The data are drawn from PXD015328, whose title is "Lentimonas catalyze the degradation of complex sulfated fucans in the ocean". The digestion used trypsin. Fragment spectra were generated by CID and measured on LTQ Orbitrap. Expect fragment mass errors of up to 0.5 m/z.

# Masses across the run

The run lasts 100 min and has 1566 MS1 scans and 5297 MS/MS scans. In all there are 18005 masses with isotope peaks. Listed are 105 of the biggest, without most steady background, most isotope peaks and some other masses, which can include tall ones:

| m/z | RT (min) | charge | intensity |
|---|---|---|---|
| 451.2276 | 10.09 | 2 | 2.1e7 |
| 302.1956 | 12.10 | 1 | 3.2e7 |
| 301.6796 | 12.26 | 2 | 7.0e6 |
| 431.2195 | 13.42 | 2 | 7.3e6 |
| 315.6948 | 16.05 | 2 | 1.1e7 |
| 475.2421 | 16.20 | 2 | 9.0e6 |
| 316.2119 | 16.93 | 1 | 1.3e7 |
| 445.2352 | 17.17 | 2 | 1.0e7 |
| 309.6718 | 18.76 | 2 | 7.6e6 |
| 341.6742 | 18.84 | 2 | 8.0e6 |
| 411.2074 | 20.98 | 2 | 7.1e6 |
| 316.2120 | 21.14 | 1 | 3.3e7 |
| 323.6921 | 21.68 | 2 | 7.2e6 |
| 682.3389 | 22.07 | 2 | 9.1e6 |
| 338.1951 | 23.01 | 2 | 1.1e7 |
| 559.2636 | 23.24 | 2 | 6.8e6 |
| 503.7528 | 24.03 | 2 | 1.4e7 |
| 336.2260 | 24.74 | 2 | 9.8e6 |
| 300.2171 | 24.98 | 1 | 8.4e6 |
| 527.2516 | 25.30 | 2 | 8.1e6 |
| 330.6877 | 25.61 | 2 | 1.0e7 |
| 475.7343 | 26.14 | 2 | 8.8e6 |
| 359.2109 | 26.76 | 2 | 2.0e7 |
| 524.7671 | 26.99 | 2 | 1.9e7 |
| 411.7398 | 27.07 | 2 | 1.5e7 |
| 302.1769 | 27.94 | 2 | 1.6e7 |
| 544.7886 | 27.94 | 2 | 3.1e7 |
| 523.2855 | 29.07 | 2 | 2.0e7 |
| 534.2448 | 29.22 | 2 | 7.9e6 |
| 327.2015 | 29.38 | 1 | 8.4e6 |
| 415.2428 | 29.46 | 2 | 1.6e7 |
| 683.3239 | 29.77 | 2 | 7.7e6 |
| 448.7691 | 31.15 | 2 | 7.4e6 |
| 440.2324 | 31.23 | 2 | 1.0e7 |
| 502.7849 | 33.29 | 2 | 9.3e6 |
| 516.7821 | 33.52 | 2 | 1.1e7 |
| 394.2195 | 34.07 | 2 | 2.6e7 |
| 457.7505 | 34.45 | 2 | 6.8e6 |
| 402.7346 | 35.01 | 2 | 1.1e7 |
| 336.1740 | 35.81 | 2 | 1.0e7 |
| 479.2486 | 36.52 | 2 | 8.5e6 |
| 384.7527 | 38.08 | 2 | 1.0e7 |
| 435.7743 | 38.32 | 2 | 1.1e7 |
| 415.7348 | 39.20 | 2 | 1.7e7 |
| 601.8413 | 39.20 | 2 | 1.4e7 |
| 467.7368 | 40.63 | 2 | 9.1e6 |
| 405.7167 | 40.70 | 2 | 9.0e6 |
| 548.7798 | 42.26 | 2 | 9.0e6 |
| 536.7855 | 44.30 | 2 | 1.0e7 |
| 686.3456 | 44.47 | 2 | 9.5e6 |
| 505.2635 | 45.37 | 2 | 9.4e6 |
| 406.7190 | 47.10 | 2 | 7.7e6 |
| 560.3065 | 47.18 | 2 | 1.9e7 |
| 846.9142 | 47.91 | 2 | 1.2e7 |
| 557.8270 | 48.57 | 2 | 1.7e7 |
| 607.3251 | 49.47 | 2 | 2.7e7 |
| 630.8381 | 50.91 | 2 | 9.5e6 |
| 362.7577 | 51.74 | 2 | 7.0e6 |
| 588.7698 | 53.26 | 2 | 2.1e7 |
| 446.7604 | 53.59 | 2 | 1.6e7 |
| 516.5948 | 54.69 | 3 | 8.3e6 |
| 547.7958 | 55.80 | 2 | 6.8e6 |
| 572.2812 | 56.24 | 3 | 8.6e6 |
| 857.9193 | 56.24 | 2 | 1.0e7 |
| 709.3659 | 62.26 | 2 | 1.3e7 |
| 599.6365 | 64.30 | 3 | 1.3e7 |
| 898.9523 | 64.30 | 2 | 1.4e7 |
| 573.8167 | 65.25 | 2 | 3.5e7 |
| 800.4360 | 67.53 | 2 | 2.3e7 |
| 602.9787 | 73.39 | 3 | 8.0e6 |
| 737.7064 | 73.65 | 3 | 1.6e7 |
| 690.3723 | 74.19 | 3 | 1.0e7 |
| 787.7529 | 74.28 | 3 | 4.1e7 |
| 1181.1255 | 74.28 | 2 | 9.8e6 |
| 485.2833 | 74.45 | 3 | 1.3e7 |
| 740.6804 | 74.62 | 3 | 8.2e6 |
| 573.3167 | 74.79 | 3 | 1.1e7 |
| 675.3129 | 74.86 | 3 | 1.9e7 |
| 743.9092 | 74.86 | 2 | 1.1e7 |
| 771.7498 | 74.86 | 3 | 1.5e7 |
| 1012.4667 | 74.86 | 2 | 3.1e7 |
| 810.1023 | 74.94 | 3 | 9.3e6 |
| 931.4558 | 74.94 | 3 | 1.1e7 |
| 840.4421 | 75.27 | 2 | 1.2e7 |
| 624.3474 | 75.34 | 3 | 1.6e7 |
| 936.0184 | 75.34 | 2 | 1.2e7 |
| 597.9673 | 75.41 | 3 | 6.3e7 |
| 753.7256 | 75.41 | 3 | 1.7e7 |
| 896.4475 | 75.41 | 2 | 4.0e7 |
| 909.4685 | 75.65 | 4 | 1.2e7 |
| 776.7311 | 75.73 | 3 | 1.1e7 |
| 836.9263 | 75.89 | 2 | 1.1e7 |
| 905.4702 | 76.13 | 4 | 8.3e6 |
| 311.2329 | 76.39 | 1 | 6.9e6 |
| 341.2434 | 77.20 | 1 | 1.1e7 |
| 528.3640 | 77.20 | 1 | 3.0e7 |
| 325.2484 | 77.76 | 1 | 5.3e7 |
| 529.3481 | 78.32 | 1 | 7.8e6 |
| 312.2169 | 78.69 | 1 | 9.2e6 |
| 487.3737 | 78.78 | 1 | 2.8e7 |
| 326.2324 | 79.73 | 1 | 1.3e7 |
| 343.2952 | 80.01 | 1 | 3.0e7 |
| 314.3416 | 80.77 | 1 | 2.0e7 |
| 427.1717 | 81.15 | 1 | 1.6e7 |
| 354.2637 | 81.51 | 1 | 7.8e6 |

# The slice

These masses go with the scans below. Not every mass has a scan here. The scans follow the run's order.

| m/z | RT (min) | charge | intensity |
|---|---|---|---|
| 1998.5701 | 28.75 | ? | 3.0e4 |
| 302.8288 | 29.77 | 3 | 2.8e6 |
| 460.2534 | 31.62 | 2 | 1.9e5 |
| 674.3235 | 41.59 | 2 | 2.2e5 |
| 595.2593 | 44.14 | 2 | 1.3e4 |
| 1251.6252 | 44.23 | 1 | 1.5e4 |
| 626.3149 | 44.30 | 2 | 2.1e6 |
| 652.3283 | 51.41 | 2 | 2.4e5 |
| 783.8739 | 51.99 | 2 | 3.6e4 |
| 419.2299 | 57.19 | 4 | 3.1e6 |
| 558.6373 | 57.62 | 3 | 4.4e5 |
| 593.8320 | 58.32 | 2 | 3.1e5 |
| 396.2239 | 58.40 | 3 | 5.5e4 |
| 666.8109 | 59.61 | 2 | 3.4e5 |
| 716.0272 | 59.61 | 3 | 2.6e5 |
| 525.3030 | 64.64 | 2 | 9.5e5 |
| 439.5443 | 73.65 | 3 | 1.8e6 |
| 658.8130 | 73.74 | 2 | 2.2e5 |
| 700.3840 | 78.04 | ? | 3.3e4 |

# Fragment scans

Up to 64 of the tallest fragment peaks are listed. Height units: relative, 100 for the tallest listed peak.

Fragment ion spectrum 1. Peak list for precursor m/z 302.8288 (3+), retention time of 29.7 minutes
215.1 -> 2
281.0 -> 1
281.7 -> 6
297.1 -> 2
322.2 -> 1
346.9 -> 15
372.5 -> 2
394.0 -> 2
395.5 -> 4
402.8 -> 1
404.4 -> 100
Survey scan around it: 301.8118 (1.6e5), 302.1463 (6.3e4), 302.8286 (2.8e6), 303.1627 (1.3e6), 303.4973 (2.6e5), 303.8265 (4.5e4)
Likeliest peptide: VDKLEM[+15.9949]R, probability 0.95
Ion assignments:
297.1: parent-18^3
346.9: y5^2
404.4: y6^2

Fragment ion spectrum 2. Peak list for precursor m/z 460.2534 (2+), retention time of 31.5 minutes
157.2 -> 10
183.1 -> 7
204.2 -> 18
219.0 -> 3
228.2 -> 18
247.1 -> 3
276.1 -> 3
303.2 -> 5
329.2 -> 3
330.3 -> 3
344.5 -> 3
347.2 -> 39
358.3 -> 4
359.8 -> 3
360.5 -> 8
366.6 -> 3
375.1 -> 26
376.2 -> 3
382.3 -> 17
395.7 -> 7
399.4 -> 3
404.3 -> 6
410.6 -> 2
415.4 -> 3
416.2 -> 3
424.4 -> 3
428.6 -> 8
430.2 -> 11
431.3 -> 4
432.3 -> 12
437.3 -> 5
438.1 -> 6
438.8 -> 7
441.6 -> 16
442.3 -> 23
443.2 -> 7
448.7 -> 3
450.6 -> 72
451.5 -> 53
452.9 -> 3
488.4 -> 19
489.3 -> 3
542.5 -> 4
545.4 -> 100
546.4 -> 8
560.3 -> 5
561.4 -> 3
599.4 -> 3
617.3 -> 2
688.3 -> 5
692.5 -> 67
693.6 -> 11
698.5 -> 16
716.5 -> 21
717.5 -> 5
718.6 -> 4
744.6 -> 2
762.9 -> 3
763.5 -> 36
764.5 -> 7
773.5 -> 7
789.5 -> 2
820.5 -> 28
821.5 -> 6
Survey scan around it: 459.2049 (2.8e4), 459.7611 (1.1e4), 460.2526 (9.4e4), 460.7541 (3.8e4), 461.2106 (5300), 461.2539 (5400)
Likeliest peptide: VGAFGGAGVGK, probability 0.99
Ion assignments:
157.2: b2
204.2: y2
228.2: b3
303.2: y3
360.5: y4
375.1: b4
376.2: b4 M+1
382.3: y9^2
432.3: b5
488.4: y6
545.4: y7
546.4: y7 M+1
560.3: b7
599.4: b8-18
617.3: b8
692.5: y8
693.6: y8 M+1
698.5: b9-18
716.5: b9
717.5: b9 M+1
763.5: y9
764.5: y9 M+1
773.5: b10
820.5: y10
821.5: y10 M+1

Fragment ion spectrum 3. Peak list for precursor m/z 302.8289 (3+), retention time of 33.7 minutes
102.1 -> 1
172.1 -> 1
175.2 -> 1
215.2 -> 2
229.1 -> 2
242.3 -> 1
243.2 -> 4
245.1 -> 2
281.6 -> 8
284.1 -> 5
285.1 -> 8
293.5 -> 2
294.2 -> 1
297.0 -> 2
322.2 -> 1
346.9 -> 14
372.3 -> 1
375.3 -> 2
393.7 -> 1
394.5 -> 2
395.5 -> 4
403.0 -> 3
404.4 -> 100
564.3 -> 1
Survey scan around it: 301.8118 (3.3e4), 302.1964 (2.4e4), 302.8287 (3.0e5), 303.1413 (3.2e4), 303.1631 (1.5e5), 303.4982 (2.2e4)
Likeliest peptide: VDKLEM[+15.9949]R, probability 0.99
Ion assignments:
215.2: b2
284.1: b5-18^2
285.1: b5-17^2
293.5: b5^2
297.0: parent-18^3
346.9: y5^2
404.4: y6^2

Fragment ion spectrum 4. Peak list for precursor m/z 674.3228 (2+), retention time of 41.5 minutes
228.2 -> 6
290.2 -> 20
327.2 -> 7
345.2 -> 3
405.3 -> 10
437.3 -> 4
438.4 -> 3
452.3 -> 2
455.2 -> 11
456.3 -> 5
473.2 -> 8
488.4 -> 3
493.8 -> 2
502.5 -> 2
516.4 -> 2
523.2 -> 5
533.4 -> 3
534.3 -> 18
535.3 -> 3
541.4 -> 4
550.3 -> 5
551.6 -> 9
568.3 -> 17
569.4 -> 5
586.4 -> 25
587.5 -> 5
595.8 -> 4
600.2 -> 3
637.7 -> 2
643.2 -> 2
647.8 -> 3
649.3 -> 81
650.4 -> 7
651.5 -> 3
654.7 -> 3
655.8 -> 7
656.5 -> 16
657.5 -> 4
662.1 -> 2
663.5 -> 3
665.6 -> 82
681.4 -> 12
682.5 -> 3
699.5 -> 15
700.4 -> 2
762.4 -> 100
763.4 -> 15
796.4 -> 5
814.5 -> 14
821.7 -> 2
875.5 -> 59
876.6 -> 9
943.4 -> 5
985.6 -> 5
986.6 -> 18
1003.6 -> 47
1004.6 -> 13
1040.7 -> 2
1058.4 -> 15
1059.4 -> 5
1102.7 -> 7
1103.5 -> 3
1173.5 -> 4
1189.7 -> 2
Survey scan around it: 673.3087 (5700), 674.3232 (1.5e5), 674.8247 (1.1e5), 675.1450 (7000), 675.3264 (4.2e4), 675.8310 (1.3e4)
Likeliest peptide: TGSVQILDEDDR, probability 0.99
Ion assignments:
228.2: b3-18
290.2: y2
327.2: b4-18
345.2: b4
405.3: y3
455.2: b5-18
473.2: b5
502.5: y8^2
534.3: y4
535.3: y4 M+1
568.3: b6-18
586.4: b6
587.5: b6 M+1
649.3: y5
650.4: y5 M+1
665.6: parent-18^2
681.4: b7-18
699.5: b7
700.4: b7 M+1
762.4: y6
763.4: y6 M+1
814.5: b8
875.5: y7
876.6: y7 M+1
943.4: b9
985.6: y8-18
1003.6: y8
1004.6: y8 M+1
1040.7: b10-18
1102.7: y9
1103.5: y9 M+1
1173.5: b11
1189.7: y10

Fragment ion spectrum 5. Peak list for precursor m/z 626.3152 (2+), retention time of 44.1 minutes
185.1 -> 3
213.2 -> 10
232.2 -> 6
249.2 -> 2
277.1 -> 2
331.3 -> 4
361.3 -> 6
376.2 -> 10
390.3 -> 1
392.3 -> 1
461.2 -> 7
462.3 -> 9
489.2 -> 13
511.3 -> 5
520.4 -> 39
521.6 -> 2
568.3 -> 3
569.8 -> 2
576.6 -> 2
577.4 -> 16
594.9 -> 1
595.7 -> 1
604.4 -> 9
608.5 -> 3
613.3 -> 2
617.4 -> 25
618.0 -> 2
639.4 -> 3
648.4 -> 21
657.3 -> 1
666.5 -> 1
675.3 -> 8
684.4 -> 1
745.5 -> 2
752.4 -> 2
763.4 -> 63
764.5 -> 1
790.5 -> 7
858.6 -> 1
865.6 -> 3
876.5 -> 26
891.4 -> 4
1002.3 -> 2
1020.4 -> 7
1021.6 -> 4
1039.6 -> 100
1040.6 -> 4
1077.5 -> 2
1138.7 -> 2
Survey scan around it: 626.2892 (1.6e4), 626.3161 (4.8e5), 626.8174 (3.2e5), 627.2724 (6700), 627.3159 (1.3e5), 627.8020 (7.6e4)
Likeliest peptide: IFEVDADTVSR, probability 0.99
Ion assignments:
361.3: y3
390.3: b3
461.2: a4
462.3: y4
489.2: b4
577.4: y5
604.4: b5
617.4: parent-18^2
648.4: y6
675.3: b6
745.5: y7-18
763.4: y7
764.5: y7 M+1
790.5: b7
891.4: b8
1077.5: b10

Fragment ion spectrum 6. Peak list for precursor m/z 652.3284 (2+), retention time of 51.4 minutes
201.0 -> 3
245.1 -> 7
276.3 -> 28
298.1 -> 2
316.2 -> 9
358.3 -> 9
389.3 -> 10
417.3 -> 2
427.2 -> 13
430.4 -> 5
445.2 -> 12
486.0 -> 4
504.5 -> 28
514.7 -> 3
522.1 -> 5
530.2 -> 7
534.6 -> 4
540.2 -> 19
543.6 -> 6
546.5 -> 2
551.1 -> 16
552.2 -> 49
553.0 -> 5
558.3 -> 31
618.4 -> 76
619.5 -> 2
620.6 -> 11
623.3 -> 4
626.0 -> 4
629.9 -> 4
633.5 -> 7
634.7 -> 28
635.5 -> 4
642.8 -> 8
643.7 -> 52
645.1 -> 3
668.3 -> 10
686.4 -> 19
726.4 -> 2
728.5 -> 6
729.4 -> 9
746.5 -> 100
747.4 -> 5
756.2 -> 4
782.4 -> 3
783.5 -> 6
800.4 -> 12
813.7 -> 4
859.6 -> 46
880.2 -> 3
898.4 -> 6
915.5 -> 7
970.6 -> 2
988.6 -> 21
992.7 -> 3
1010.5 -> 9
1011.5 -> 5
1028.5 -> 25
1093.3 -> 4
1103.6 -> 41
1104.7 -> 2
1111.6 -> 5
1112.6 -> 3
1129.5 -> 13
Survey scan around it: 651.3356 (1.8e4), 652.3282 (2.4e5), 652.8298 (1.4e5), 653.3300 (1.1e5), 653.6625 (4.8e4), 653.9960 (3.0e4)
Likeliest peptide: SLDELQNDITR, probability 0.99
Ion assignments:
276.3: y2
298.1: b3-18
316.2: b3
389.3: y3
417.3: a4
427.2: b4-18
430.4: y7^2
445.2: b4
504.5: y4
552.2: y9^2
558.3: b5
618.4: y5
619.5: y5 M+1
643.7: parent-18^2
686.4: b6
728.5: y6-18
729.4: y6-17
746.5: y6
747.4: y6 M+1
782.4: b7-18
783.5: b7-17
800.4: b7
859.6: y7
898.4: b8-17
915.5: b8
970.6: y8-18
988.6: y8
1010.5: b9-18
1028.5: b9
1103.6: y9
1104.7: y9 M+1
1111.6: b10-18
1129.5: b10

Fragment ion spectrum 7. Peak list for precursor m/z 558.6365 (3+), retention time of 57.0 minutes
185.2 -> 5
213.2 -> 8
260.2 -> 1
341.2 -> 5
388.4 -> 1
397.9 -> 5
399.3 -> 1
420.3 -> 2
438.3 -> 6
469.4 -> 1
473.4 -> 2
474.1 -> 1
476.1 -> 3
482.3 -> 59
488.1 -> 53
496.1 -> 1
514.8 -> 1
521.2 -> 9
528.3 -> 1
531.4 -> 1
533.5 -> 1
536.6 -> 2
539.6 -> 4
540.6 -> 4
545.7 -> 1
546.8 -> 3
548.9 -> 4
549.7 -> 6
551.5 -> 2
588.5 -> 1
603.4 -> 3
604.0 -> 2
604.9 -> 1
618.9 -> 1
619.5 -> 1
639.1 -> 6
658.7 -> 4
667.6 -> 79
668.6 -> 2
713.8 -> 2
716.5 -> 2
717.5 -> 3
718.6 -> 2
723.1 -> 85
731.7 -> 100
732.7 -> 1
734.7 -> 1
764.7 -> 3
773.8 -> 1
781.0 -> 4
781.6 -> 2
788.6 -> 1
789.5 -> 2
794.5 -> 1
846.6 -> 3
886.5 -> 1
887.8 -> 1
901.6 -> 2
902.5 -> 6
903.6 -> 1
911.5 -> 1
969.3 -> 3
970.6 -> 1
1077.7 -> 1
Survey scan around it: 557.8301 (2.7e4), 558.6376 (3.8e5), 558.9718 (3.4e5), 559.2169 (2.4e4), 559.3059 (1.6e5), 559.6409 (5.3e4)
Likeliest peptide: IVQGAKPGEGGELPGHK, probability 0.99
Ion assignments:
185.2: a2
213.2: b2
397.9: y8^2
438.3: y4
488.1: y15^3
521.2: y16^3
603.4: y12^2
639.1: y13^2
667.6: b14^2 or y14^2
731.7: y15^2
781.0: y16^2

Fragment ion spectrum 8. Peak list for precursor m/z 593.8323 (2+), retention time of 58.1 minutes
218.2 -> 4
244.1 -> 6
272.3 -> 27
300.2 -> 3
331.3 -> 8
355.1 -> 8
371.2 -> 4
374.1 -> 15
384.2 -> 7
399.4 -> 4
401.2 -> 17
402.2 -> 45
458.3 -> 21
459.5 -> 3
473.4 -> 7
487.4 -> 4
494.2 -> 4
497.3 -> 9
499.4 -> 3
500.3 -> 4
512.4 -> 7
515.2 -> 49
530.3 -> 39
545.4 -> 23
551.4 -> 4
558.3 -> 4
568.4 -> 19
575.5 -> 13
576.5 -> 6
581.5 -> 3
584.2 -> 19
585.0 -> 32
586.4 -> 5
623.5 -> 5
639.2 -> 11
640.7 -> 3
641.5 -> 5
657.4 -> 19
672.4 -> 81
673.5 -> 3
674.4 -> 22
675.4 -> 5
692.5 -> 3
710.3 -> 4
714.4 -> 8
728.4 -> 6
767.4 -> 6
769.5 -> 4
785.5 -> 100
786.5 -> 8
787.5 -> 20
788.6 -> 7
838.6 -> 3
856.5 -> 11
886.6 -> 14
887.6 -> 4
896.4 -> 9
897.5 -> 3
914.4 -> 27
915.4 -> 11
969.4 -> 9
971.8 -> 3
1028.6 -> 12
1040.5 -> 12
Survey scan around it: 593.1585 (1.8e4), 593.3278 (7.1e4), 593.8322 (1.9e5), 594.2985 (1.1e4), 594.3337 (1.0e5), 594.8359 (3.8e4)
Likeliest peptide: SAGWIAAGAALAK, probability 0.99
Ion assignments:
218.2: y2
331.3: y3
374.1: a4
402.2: b4 or y4
473.4: y5
487.4: a5
497.3: b5-18
512.4: y6-18
515.2: b5
530.3: y6
558.3: a6
568.4: b6-18
585.0: parent-18^2
586.4: b6
639.2: b7-18
657.4: b7
672.4: y8
673.5: y8 M+1
714.4: b8
767.4: b9-18
785.5: y9
786.5: y9 M+1
838.6: b10-18
856.5: b10
969.4: b11
971.8: y10
1028.6: y11
1040.5: b12

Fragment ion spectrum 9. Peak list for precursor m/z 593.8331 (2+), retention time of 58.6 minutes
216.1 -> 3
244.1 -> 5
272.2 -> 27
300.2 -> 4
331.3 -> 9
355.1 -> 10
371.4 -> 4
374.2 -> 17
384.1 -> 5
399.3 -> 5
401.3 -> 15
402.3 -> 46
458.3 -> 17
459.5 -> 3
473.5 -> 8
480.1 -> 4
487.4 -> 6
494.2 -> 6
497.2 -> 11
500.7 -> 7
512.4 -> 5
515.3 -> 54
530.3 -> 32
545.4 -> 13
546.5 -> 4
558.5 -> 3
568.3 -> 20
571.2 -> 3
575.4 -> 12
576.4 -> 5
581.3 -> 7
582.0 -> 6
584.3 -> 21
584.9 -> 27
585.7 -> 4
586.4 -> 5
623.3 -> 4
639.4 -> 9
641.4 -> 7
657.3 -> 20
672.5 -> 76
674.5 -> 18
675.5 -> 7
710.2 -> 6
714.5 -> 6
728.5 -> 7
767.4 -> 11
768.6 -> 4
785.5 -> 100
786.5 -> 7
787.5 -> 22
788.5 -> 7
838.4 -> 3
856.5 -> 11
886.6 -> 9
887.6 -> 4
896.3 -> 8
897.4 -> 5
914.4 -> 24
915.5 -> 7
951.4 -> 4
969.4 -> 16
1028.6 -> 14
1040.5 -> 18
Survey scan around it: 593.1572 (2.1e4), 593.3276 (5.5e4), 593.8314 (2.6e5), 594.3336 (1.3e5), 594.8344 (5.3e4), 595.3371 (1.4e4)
Same precursor as scan 8 and at about the same time. Shared peaks include scan 8's b11, b12, y3, y5, y6, y8, y9 and y11.
Likeliest peptide: SAGWIAAGAALAK, probability 0.99
Ion assignments:
216.1: b3
331.3: y3
374.2: a4
384.1: b4-18
402.3: y4
473.5: y5
487.4: a5
497.2: b5-18
515.3: b5
530.3: y6
568.3: b6-18
584.9: parent-18^2
586.4: b6
639.4: b7-18
657.3: b7
672.5: y8
714.5: b8
767.4: b9-18
785.5: y9
786.5: y9 M+1
838.4: b10-18
856.5: b10
969.4: b11
1028.6: y11
1040.5: b12

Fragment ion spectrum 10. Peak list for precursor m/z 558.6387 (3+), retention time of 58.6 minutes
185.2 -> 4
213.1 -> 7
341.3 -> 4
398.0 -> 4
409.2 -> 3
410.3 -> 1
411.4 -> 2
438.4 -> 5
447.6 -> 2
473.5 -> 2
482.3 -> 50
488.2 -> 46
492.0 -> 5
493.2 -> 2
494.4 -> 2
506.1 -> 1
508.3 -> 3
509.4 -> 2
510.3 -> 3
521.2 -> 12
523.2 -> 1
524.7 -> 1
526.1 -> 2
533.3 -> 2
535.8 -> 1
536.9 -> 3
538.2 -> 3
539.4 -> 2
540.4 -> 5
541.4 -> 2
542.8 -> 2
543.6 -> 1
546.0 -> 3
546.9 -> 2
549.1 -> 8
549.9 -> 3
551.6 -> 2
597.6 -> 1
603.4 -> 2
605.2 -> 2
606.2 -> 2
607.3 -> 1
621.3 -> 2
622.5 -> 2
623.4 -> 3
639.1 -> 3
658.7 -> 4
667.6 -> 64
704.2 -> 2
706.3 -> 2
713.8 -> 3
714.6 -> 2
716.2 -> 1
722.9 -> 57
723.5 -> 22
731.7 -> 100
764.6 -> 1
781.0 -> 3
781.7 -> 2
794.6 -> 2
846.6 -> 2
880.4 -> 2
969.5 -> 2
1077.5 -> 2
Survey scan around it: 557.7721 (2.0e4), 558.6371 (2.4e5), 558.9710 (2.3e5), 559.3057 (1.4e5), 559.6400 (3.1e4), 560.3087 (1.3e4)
The same precursor as scan 7, but 2 min later. Recurring here: scan 7's y4, y8^2, y12^2, y13^2, y15^2, y15^3, y16^2 and y16^3.
Likeliest peptide: IVQGAKPGEGGELPGHK, probability 0.99
Ion assignments:
185.2: a2
213.1: b2
398.0: y8^2
438.4: y4
488.2: y15^3
521.2: y16^3
533.3: y5-18
551.6: y5
603.4: y12^2
639.1: y13^2
667.6: y14^2 or b14^2
731.7: y15^2
781.0: y16^2

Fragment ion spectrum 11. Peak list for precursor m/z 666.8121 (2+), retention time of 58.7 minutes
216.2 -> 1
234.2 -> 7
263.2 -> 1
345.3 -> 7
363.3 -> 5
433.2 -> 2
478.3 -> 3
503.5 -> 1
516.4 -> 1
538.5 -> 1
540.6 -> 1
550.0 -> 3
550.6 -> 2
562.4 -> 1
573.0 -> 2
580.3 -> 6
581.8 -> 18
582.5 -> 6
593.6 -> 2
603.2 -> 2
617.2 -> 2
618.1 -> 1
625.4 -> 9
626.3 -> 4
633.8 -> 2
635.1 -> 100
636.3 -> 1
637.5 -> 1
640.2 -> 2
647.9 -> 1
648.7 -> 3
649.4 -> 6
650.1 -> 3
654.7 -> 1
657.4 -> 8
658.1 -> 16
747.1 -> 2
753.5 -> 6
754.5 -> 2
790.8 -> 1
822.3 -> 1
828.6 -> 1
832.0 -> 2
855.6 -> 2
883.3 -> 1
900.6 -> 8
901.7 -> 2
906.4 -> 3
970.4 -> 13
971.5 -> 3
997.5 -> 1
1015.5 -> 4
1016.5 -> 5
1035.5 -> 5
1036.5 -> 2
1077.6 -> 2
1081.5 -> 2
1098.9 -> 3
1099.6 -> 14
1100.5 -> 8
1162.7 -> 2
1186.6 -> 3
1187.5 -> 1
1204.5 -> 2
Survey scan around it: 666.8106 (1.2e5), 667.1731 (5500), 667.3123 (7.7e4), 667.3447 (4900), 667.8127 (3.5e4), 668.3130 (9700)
Likeliest peptide: GLM[+15.9949]DFKFDESK, probability 0.99
Ion assignments:
234.2: y2
345.3: y3-18
363.3: y3
478.3: y4
580.3: b5
581.8: y9^2
625.4: y5
626.3: y5 M+1
658.1: parent-18^2
753.5: y6
754.5: y6 M+1
855.6: b7
900.6: y7
901.7: y7 M+1
970.4: b8
971.5: b8 M+1
1015.5: y8
1099.6: b9
1100.5: b9 M+1
1186.6: b10
1187.5: b10 M+1

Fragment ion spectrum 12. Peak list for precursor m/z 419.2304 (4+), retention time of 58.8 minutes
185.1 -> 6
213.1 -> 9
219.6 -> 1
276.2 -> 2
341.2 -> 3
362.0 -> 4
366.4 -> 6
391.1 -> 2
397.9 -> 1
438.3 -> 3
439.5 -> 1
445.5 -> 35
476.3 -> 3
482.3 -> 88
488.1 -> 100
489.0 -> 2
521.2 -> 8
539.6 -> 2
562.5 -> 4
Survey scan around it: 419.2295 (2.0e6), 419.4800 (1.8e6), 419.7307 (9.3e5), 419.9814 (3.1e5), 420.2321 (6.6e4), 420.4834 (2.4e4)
The same neutral mass as scan 10, in a different charge state and at about the same time. The peaks in common include scan 10's b2, y4, y15^3 and y16^3.
Likeliest peptide: IVQGAKPGEGGELPGHK, probability 0.90
Ion assignments:
185.1: a2
213.1: b2
276.2: y5^2
438.3: y4
439.5: y4 M+1
445.5: y14^3
488.1: y15^3
521.2: y16^3
562.5: b12^2

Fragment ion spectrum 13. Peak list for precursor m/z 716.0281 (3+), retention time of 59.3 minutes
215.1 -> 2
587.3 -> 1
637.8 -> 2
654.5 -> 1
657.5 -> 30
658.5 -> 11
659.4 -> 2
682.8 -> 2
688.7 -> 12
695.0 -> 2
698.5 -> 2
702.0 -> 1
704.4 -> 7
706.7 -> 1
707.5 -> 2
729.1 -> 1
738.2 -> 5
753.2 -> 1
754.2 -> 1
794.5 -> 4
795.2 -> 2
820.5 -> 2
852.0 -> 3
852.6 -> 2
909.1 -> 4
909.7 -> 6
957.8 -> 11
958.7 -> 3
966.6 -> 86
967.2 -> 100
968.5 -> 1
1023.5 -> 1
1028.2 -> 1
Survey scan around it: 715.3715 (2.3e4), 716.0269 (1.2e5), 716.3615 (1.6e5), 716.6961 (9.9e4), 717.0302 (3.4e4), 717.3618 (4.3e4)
Likeliest peptide: TIDNDLVTTDHTPGYGSVIK, probability 0.90
Ion assignments:
215.1: b2
637.8: y12^2
688.7: y13^2
738.2: y14^2
794.5: y15^2
820.5: y8
852.0: y16^2
909.1: y17^2
957.8: y18-18^2 or y18-17^2
966.6: y18^2

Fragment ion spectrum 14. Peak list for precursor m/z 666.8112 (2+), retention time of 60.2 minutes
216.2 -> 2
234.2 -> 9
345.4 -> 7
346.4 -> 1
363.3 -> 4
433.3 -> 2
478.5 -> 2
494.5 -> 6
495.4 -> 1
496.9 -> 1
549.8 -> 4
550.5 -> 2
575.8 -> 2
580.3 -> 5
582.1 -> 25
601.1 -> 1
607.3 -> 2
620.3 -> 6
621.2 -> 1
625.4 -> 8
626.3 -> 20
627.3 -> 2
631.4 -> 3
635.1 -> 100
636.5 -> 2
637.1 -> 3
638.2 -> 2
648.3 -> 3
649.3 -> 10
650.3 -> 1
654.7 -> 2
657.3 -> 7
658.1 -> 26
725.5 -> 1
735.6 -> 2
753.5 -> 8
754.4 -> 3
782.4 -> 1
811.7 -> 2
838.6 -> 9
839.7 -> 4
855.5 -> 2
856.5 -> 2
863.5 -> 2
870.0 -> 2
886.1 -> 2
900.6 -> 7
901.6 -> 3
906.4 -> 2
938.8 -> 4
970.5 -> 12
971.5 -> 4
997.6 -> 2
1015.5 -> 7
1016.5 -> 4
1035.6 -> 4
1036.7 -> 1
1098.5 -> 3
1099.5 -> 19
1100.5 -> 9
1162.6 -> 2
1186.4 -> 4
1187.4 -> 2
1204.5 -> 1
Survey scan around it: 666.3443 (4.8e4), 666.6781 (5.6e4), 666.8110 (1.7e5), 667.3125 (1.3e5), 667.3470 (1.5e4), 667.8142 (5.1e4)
The same precursor as scan 11, but 2 min later. The peaks in common include that scan's b9, y2, y3, y5, y6, y7, y8 and y9^2.
Likeliest peptide: GLM[+15.9949]DFKFDESK, probability 0.99
Ion assignments:
234.2: y2
363.3: y3
433.3: b4
580.3: b5
582.1: y9^2
625.4: y5
658.1: parent-18^2
753.5: y6
754.4: y6 M+1
838.6: b7-17
839.7: b7-17 M+1
855.5: b7
856.5: b7 M+1
900.6: y7
901.6: y7 M+1
970.5: b8
971.5: b8 M+1
1015.5: y8
1016.5: y8 M+1
1099.5: b9
1100.5: b9 M+1
1162.6: y9

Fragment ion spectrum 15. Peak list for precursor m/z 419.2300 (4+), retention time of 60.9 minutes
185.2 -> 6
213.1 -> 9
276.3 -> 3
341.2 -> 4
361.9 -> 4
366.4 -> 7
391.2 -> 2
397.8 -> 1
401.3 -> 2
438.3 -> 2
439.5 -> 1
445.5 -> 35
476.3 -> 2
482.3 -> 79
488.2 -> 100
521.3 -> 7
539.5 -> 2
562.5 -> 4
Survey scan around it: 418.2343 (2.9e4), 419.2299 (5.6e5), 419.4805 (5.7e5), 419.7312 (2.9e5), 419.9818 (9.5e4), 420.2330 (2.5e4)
The same precursor as scan 12, but 2 min later. The peaks in common include scan 12's b2, b12^2, y4, y5^2, y14^3, y15^3 and y16^3.
Likeliest peptide: IVQGAKPGEGGELPGHK, probability 0.90
Ion assignments:
185.2: a2
213.1: b2
276.3: y5^2
438.3: y4
445.5: y14^3
488.2: y15^3
521.3: y16^3
562.5: b12^2

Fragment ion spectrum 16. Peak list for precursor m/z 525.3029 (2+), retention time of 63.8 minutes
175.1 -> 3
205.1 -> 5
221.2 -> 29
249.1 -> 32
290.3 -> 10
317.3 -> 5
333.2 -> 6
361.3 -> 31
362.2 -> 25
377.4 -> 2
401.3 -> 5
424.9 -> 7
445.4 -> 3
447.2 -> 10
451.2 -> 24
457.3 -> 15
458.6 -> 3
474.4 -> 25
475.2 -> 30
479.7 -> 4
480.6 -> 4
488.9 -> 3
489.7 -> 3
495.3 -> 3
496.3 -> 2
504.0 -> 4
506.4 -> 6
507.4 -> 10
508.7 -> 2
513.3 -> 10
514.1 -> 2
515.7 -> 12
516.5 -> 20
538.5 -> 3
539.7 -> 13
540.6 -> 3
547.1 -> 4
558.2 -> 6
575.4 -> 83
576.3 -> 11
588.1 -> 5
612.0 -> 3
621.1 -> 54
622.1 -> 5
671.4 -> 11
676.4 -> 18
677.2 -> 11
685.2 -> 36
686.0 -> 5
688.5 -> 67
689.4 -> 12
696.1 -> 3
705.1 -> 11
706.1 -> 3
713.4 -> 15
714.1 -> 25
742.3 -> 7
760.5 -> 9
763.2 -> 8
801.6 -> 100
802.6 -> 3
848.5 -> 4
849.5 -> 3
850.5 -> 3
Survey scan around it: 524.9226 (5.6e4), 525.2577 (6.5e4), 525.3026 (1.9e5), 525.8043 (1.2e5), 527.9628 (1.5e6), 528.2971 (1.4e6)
Likeliest peptide: TFLITIADR, probability 0.99
Ion assignments:
175.1: y1
221.2: a2
249.1: b2
290.3: y2
361.3: y3
362.2: b3
401.3: y7^2
457.3: b4-18 or y4-17
474.4: y4
475.2: b4
516.5: parent-18^2
575.4: y5
671.4: b6-18 or y6-17
688.5: y6
760.5: b7
801.6: y7
802.6: y7 M+1

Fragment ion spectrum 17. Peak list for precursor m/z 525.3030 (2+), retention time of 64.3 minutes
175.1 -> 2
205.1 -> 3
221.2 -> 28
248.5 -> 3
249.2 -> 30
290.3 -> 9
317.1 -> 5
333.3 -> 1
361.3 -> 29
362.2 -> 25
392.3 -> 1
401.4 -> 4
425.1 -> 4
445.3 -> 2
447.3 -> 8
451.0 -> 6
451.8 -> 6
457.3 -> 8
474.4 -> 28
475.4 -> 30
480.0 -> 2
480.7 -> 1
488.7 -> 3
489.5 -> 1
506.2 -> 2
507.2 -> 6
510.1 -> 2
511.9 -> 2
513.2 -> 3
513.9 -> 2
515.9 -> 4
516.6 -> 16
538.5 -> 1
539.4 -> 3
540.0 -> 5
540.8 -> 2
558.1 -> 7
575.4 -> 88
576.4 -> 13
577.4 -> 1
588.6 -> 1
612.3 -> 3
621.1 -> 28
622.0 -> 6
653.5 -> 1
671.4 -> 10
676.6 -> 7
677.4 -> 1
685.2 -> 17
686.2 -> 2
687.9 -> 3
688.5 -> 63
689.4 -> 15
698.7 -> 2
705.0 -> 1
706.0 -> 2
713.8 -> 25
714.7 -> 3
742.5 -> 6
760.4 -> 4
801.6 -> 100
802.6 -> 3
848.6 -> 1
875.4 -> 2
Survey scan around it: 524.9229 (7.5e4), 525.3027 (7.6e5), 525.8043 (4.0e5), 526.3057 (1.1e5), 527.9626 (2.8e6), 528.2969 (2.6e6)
The same precursor as scan 16 and at about the same time. The peaks in common include scan 16's y1, y2, y3, y4, y5, y6, y7 and y7^2.
Likeliest peptide: TFLITIADR, probability 0.99
Ion assignments:
175.1: y1
221.2: a2
249.2: b2
290.3: y2
361.3: y3
401.4: y7^2
457.3: y4-17 or b4-18
474.4: y4
475.4: b4
516.6: parent-18^2
575.4: y5
671.4: y6-17 or b6-18
688.5: y6
742.5: b7-18
760.4: b7
801.6: y7
802.6: y7 M+1

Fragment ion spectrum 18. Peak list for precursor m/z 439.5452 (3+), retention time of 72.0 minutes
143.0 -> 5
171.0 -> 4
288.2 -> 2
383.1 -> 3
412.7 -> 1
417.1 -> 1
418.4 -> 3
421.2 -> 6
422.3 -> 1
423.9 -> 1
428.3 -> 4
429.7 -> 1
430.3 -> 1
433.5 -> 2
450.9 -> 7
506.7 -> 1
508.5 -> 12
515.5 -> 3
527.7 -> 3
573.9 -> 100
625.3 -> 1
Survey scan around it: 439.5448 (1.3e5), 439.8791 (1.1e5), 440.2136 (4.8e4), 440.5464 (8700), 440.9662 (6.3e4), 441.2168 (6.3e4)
Likeliest peptide: GLMDFKFDESK, probability 0.90
Ion assignments:
143.0: a2
171.0: b2
383.1: y9^3
450.9: y7^2
508.5: y8^2
573.9: y9^2

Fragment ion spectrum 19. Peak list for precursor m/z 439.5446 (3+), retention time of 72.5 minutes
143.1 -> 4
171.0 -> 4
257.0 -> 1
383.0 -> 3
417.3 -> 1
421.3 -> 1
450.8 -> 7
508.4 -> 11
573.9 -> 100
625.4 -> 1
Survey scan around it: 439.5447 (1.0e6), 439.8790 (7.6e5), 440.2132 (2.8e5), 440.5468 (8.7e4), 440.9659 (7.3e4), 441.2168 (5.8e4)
Same precursor as scan 18. Recurring here: scan 18's b2, y7^2, y8^2, y9^2 and y9^3.
Likeliest peptide: GLMDFKFDESK, probability 0.90
Ion assignments:
143.1: a2
171.0: b2
383.0: y9^3
417.3: b4
450.8: y7^2
508.4: y8^2
573.9: y9^2
625.4: y5

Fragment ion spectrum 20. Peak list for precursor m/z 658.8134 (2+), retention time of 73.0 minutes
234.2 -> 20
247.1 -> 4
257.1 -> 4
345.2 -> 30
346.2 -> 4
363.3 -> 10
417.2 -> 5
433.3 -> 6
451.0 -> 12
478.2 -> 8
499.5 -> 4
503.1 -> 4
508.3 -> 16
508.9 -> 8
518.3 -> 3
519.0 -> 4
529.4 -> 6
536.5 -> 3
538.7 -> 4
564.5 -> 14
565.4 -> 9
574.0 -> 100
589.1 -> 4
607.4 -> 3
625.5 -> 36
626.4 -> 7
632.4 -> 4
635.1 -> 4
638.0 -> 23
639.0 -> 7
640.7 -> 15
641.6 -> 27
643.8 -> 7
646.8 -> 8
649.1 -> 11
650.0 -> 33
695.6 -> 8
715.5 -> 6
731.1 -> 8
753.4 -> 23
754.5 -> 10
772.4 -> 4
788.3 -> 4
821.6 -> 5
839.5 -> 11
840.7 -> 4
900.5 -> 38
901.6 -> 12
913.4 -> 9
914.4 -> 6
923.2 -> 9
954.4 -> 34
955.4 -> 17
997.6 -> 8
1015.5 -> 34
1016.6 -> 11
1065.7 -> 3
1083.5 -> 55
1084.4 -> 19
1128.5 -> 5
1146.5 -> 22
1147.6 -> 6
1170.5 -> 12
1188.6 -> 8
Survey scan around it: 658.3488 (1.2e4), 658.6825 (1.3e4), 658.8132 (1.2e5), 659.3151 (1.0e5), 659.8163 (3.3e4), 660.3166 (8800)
The same neutral mass as scan 19, at another charge. Shared peaks include scan 19's b4, y5, y7^2, y8^2 and y9^2.
Likeliest peptide: GLMDFKFDESK, probability 0.99
Ion assignments:
234.2: y2
345.2: y3-18
363.3: y3
417.2: b4
451.0: y7^2
478.2: y4
508.3: y8^2
574.0: y9^2
607.4: y5-18
625.5: y5
626.4: y5 M+1
650.0: parent-18^2
753.4: y6
754.5: y6 M+1
821.6: b7-18
839.5: b7
840.7: b7 M+1
900.5: y7
901.6: y7 M+1
954.4: b8
955.4: b8 M+1
997.6: y8-18
1015.5: y8
1016.6: y8 M+1
1065.7: b9-18
1083.5: b9
1084.4: b9 M+1
1128.5: y9-18
1146.5: y9
1147.6: y9 M+1
1170.5: b10

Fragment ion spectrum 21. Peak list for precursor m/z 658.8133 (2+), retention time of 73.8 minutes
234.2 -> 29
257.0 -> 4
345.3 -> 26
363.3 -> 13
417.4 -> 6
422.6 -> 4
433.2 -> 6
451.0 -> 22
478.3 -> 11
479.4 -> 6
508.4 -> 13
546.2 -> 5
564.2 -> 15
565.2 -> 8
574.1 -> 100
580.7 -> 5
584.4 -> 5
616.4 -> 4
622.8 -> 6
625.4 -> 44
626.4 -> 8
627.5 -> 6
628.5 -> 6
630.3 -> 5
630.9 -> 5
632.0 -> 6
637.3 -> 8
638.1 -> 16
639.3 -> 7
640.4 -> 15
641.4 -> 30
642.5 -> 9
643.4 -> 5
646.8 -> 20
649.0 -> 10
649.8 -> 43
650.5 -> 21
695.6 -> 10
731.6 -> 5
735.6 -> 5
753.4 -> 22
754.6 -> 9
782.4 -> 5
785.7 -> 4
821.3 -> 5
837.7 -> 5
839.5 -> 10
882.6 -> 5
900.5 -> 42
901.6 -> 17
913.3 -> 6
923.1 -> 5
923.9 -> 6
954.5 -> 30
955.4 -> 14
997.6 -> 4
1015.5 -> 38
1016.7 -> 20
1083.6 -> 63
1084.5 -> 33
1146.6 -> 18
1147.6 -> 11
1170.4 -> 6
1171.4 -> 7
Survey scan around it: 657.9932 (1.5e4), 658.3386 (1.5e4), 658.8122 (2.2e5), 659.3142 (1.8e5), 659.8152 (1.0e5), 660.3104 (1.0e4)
The same neutral mass as scan 19, at another charge. Recurring here: that scan's y5, y7^2, y8^2 and y9^2.
Likeliest peptide: GLMDFKFDESK, probability 0.99
Ion assignments:
234.2: y2
345.3: y3-18
363.3: y3
451.0: y7^2
478.3: y4
508.4: y8^2
564.2: b5
574.1: y9^2
625.4: y5
626.4: y5 M+1
630.3: y10^2
649.8: parent-18^2
735.6: y6-18
753.4: y6
754.6: y6 M+1
839.5: b7
882.6: y7-18
900.5: y7
901.6: y7 M+1
954.5: b8
955.4: b8 M+1
997.6: y8-18
1015.5: y8
1016.7: y8 M+1
1083.6: b9
1084.5: b9 M+1
1146.6: y9
1147.6: y9 M+1

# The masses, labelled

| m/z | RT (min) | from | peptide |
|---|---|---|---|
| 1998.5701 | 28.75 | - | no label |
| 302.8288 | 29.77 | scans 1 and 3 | VDKLEM[+15.9949]R |
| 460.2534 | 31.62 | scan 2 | VGAFGGAGVGK |
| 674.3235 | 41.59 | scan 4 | TGSVQILDEDDR |
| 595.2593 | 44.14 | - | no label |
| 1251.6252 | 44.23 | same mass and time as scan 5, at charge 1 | IFEVDADTVSR |
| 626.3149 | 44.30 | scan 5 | IFEVDADTVSR |
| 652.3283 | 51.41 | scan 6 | SLDELQNDITR |
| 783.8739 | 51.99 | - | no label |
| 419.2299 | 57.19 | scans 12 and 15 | IVQGAKPGEGGELPGHK |
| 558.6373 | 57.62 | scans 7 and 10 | IVQGAKPGEGGELPGHK |
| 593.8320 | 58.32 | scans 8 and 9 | SAGWIAAGAALAK |
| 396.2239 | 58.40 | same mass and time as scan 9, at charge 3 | SAGWIAAGAALAK |
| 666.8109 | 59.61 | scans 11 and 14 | GLM[+15.9949]DFKFDESK |
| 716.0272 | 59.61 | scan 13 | TIDNDLVTTDHTPGYGSVIK |
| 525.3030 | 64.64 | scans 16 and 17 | TFLITIADR |
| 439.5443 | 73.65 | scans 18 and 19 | GLMDFKFDESK |
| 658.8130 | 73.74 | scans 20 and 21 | GLMDFKFDESK |
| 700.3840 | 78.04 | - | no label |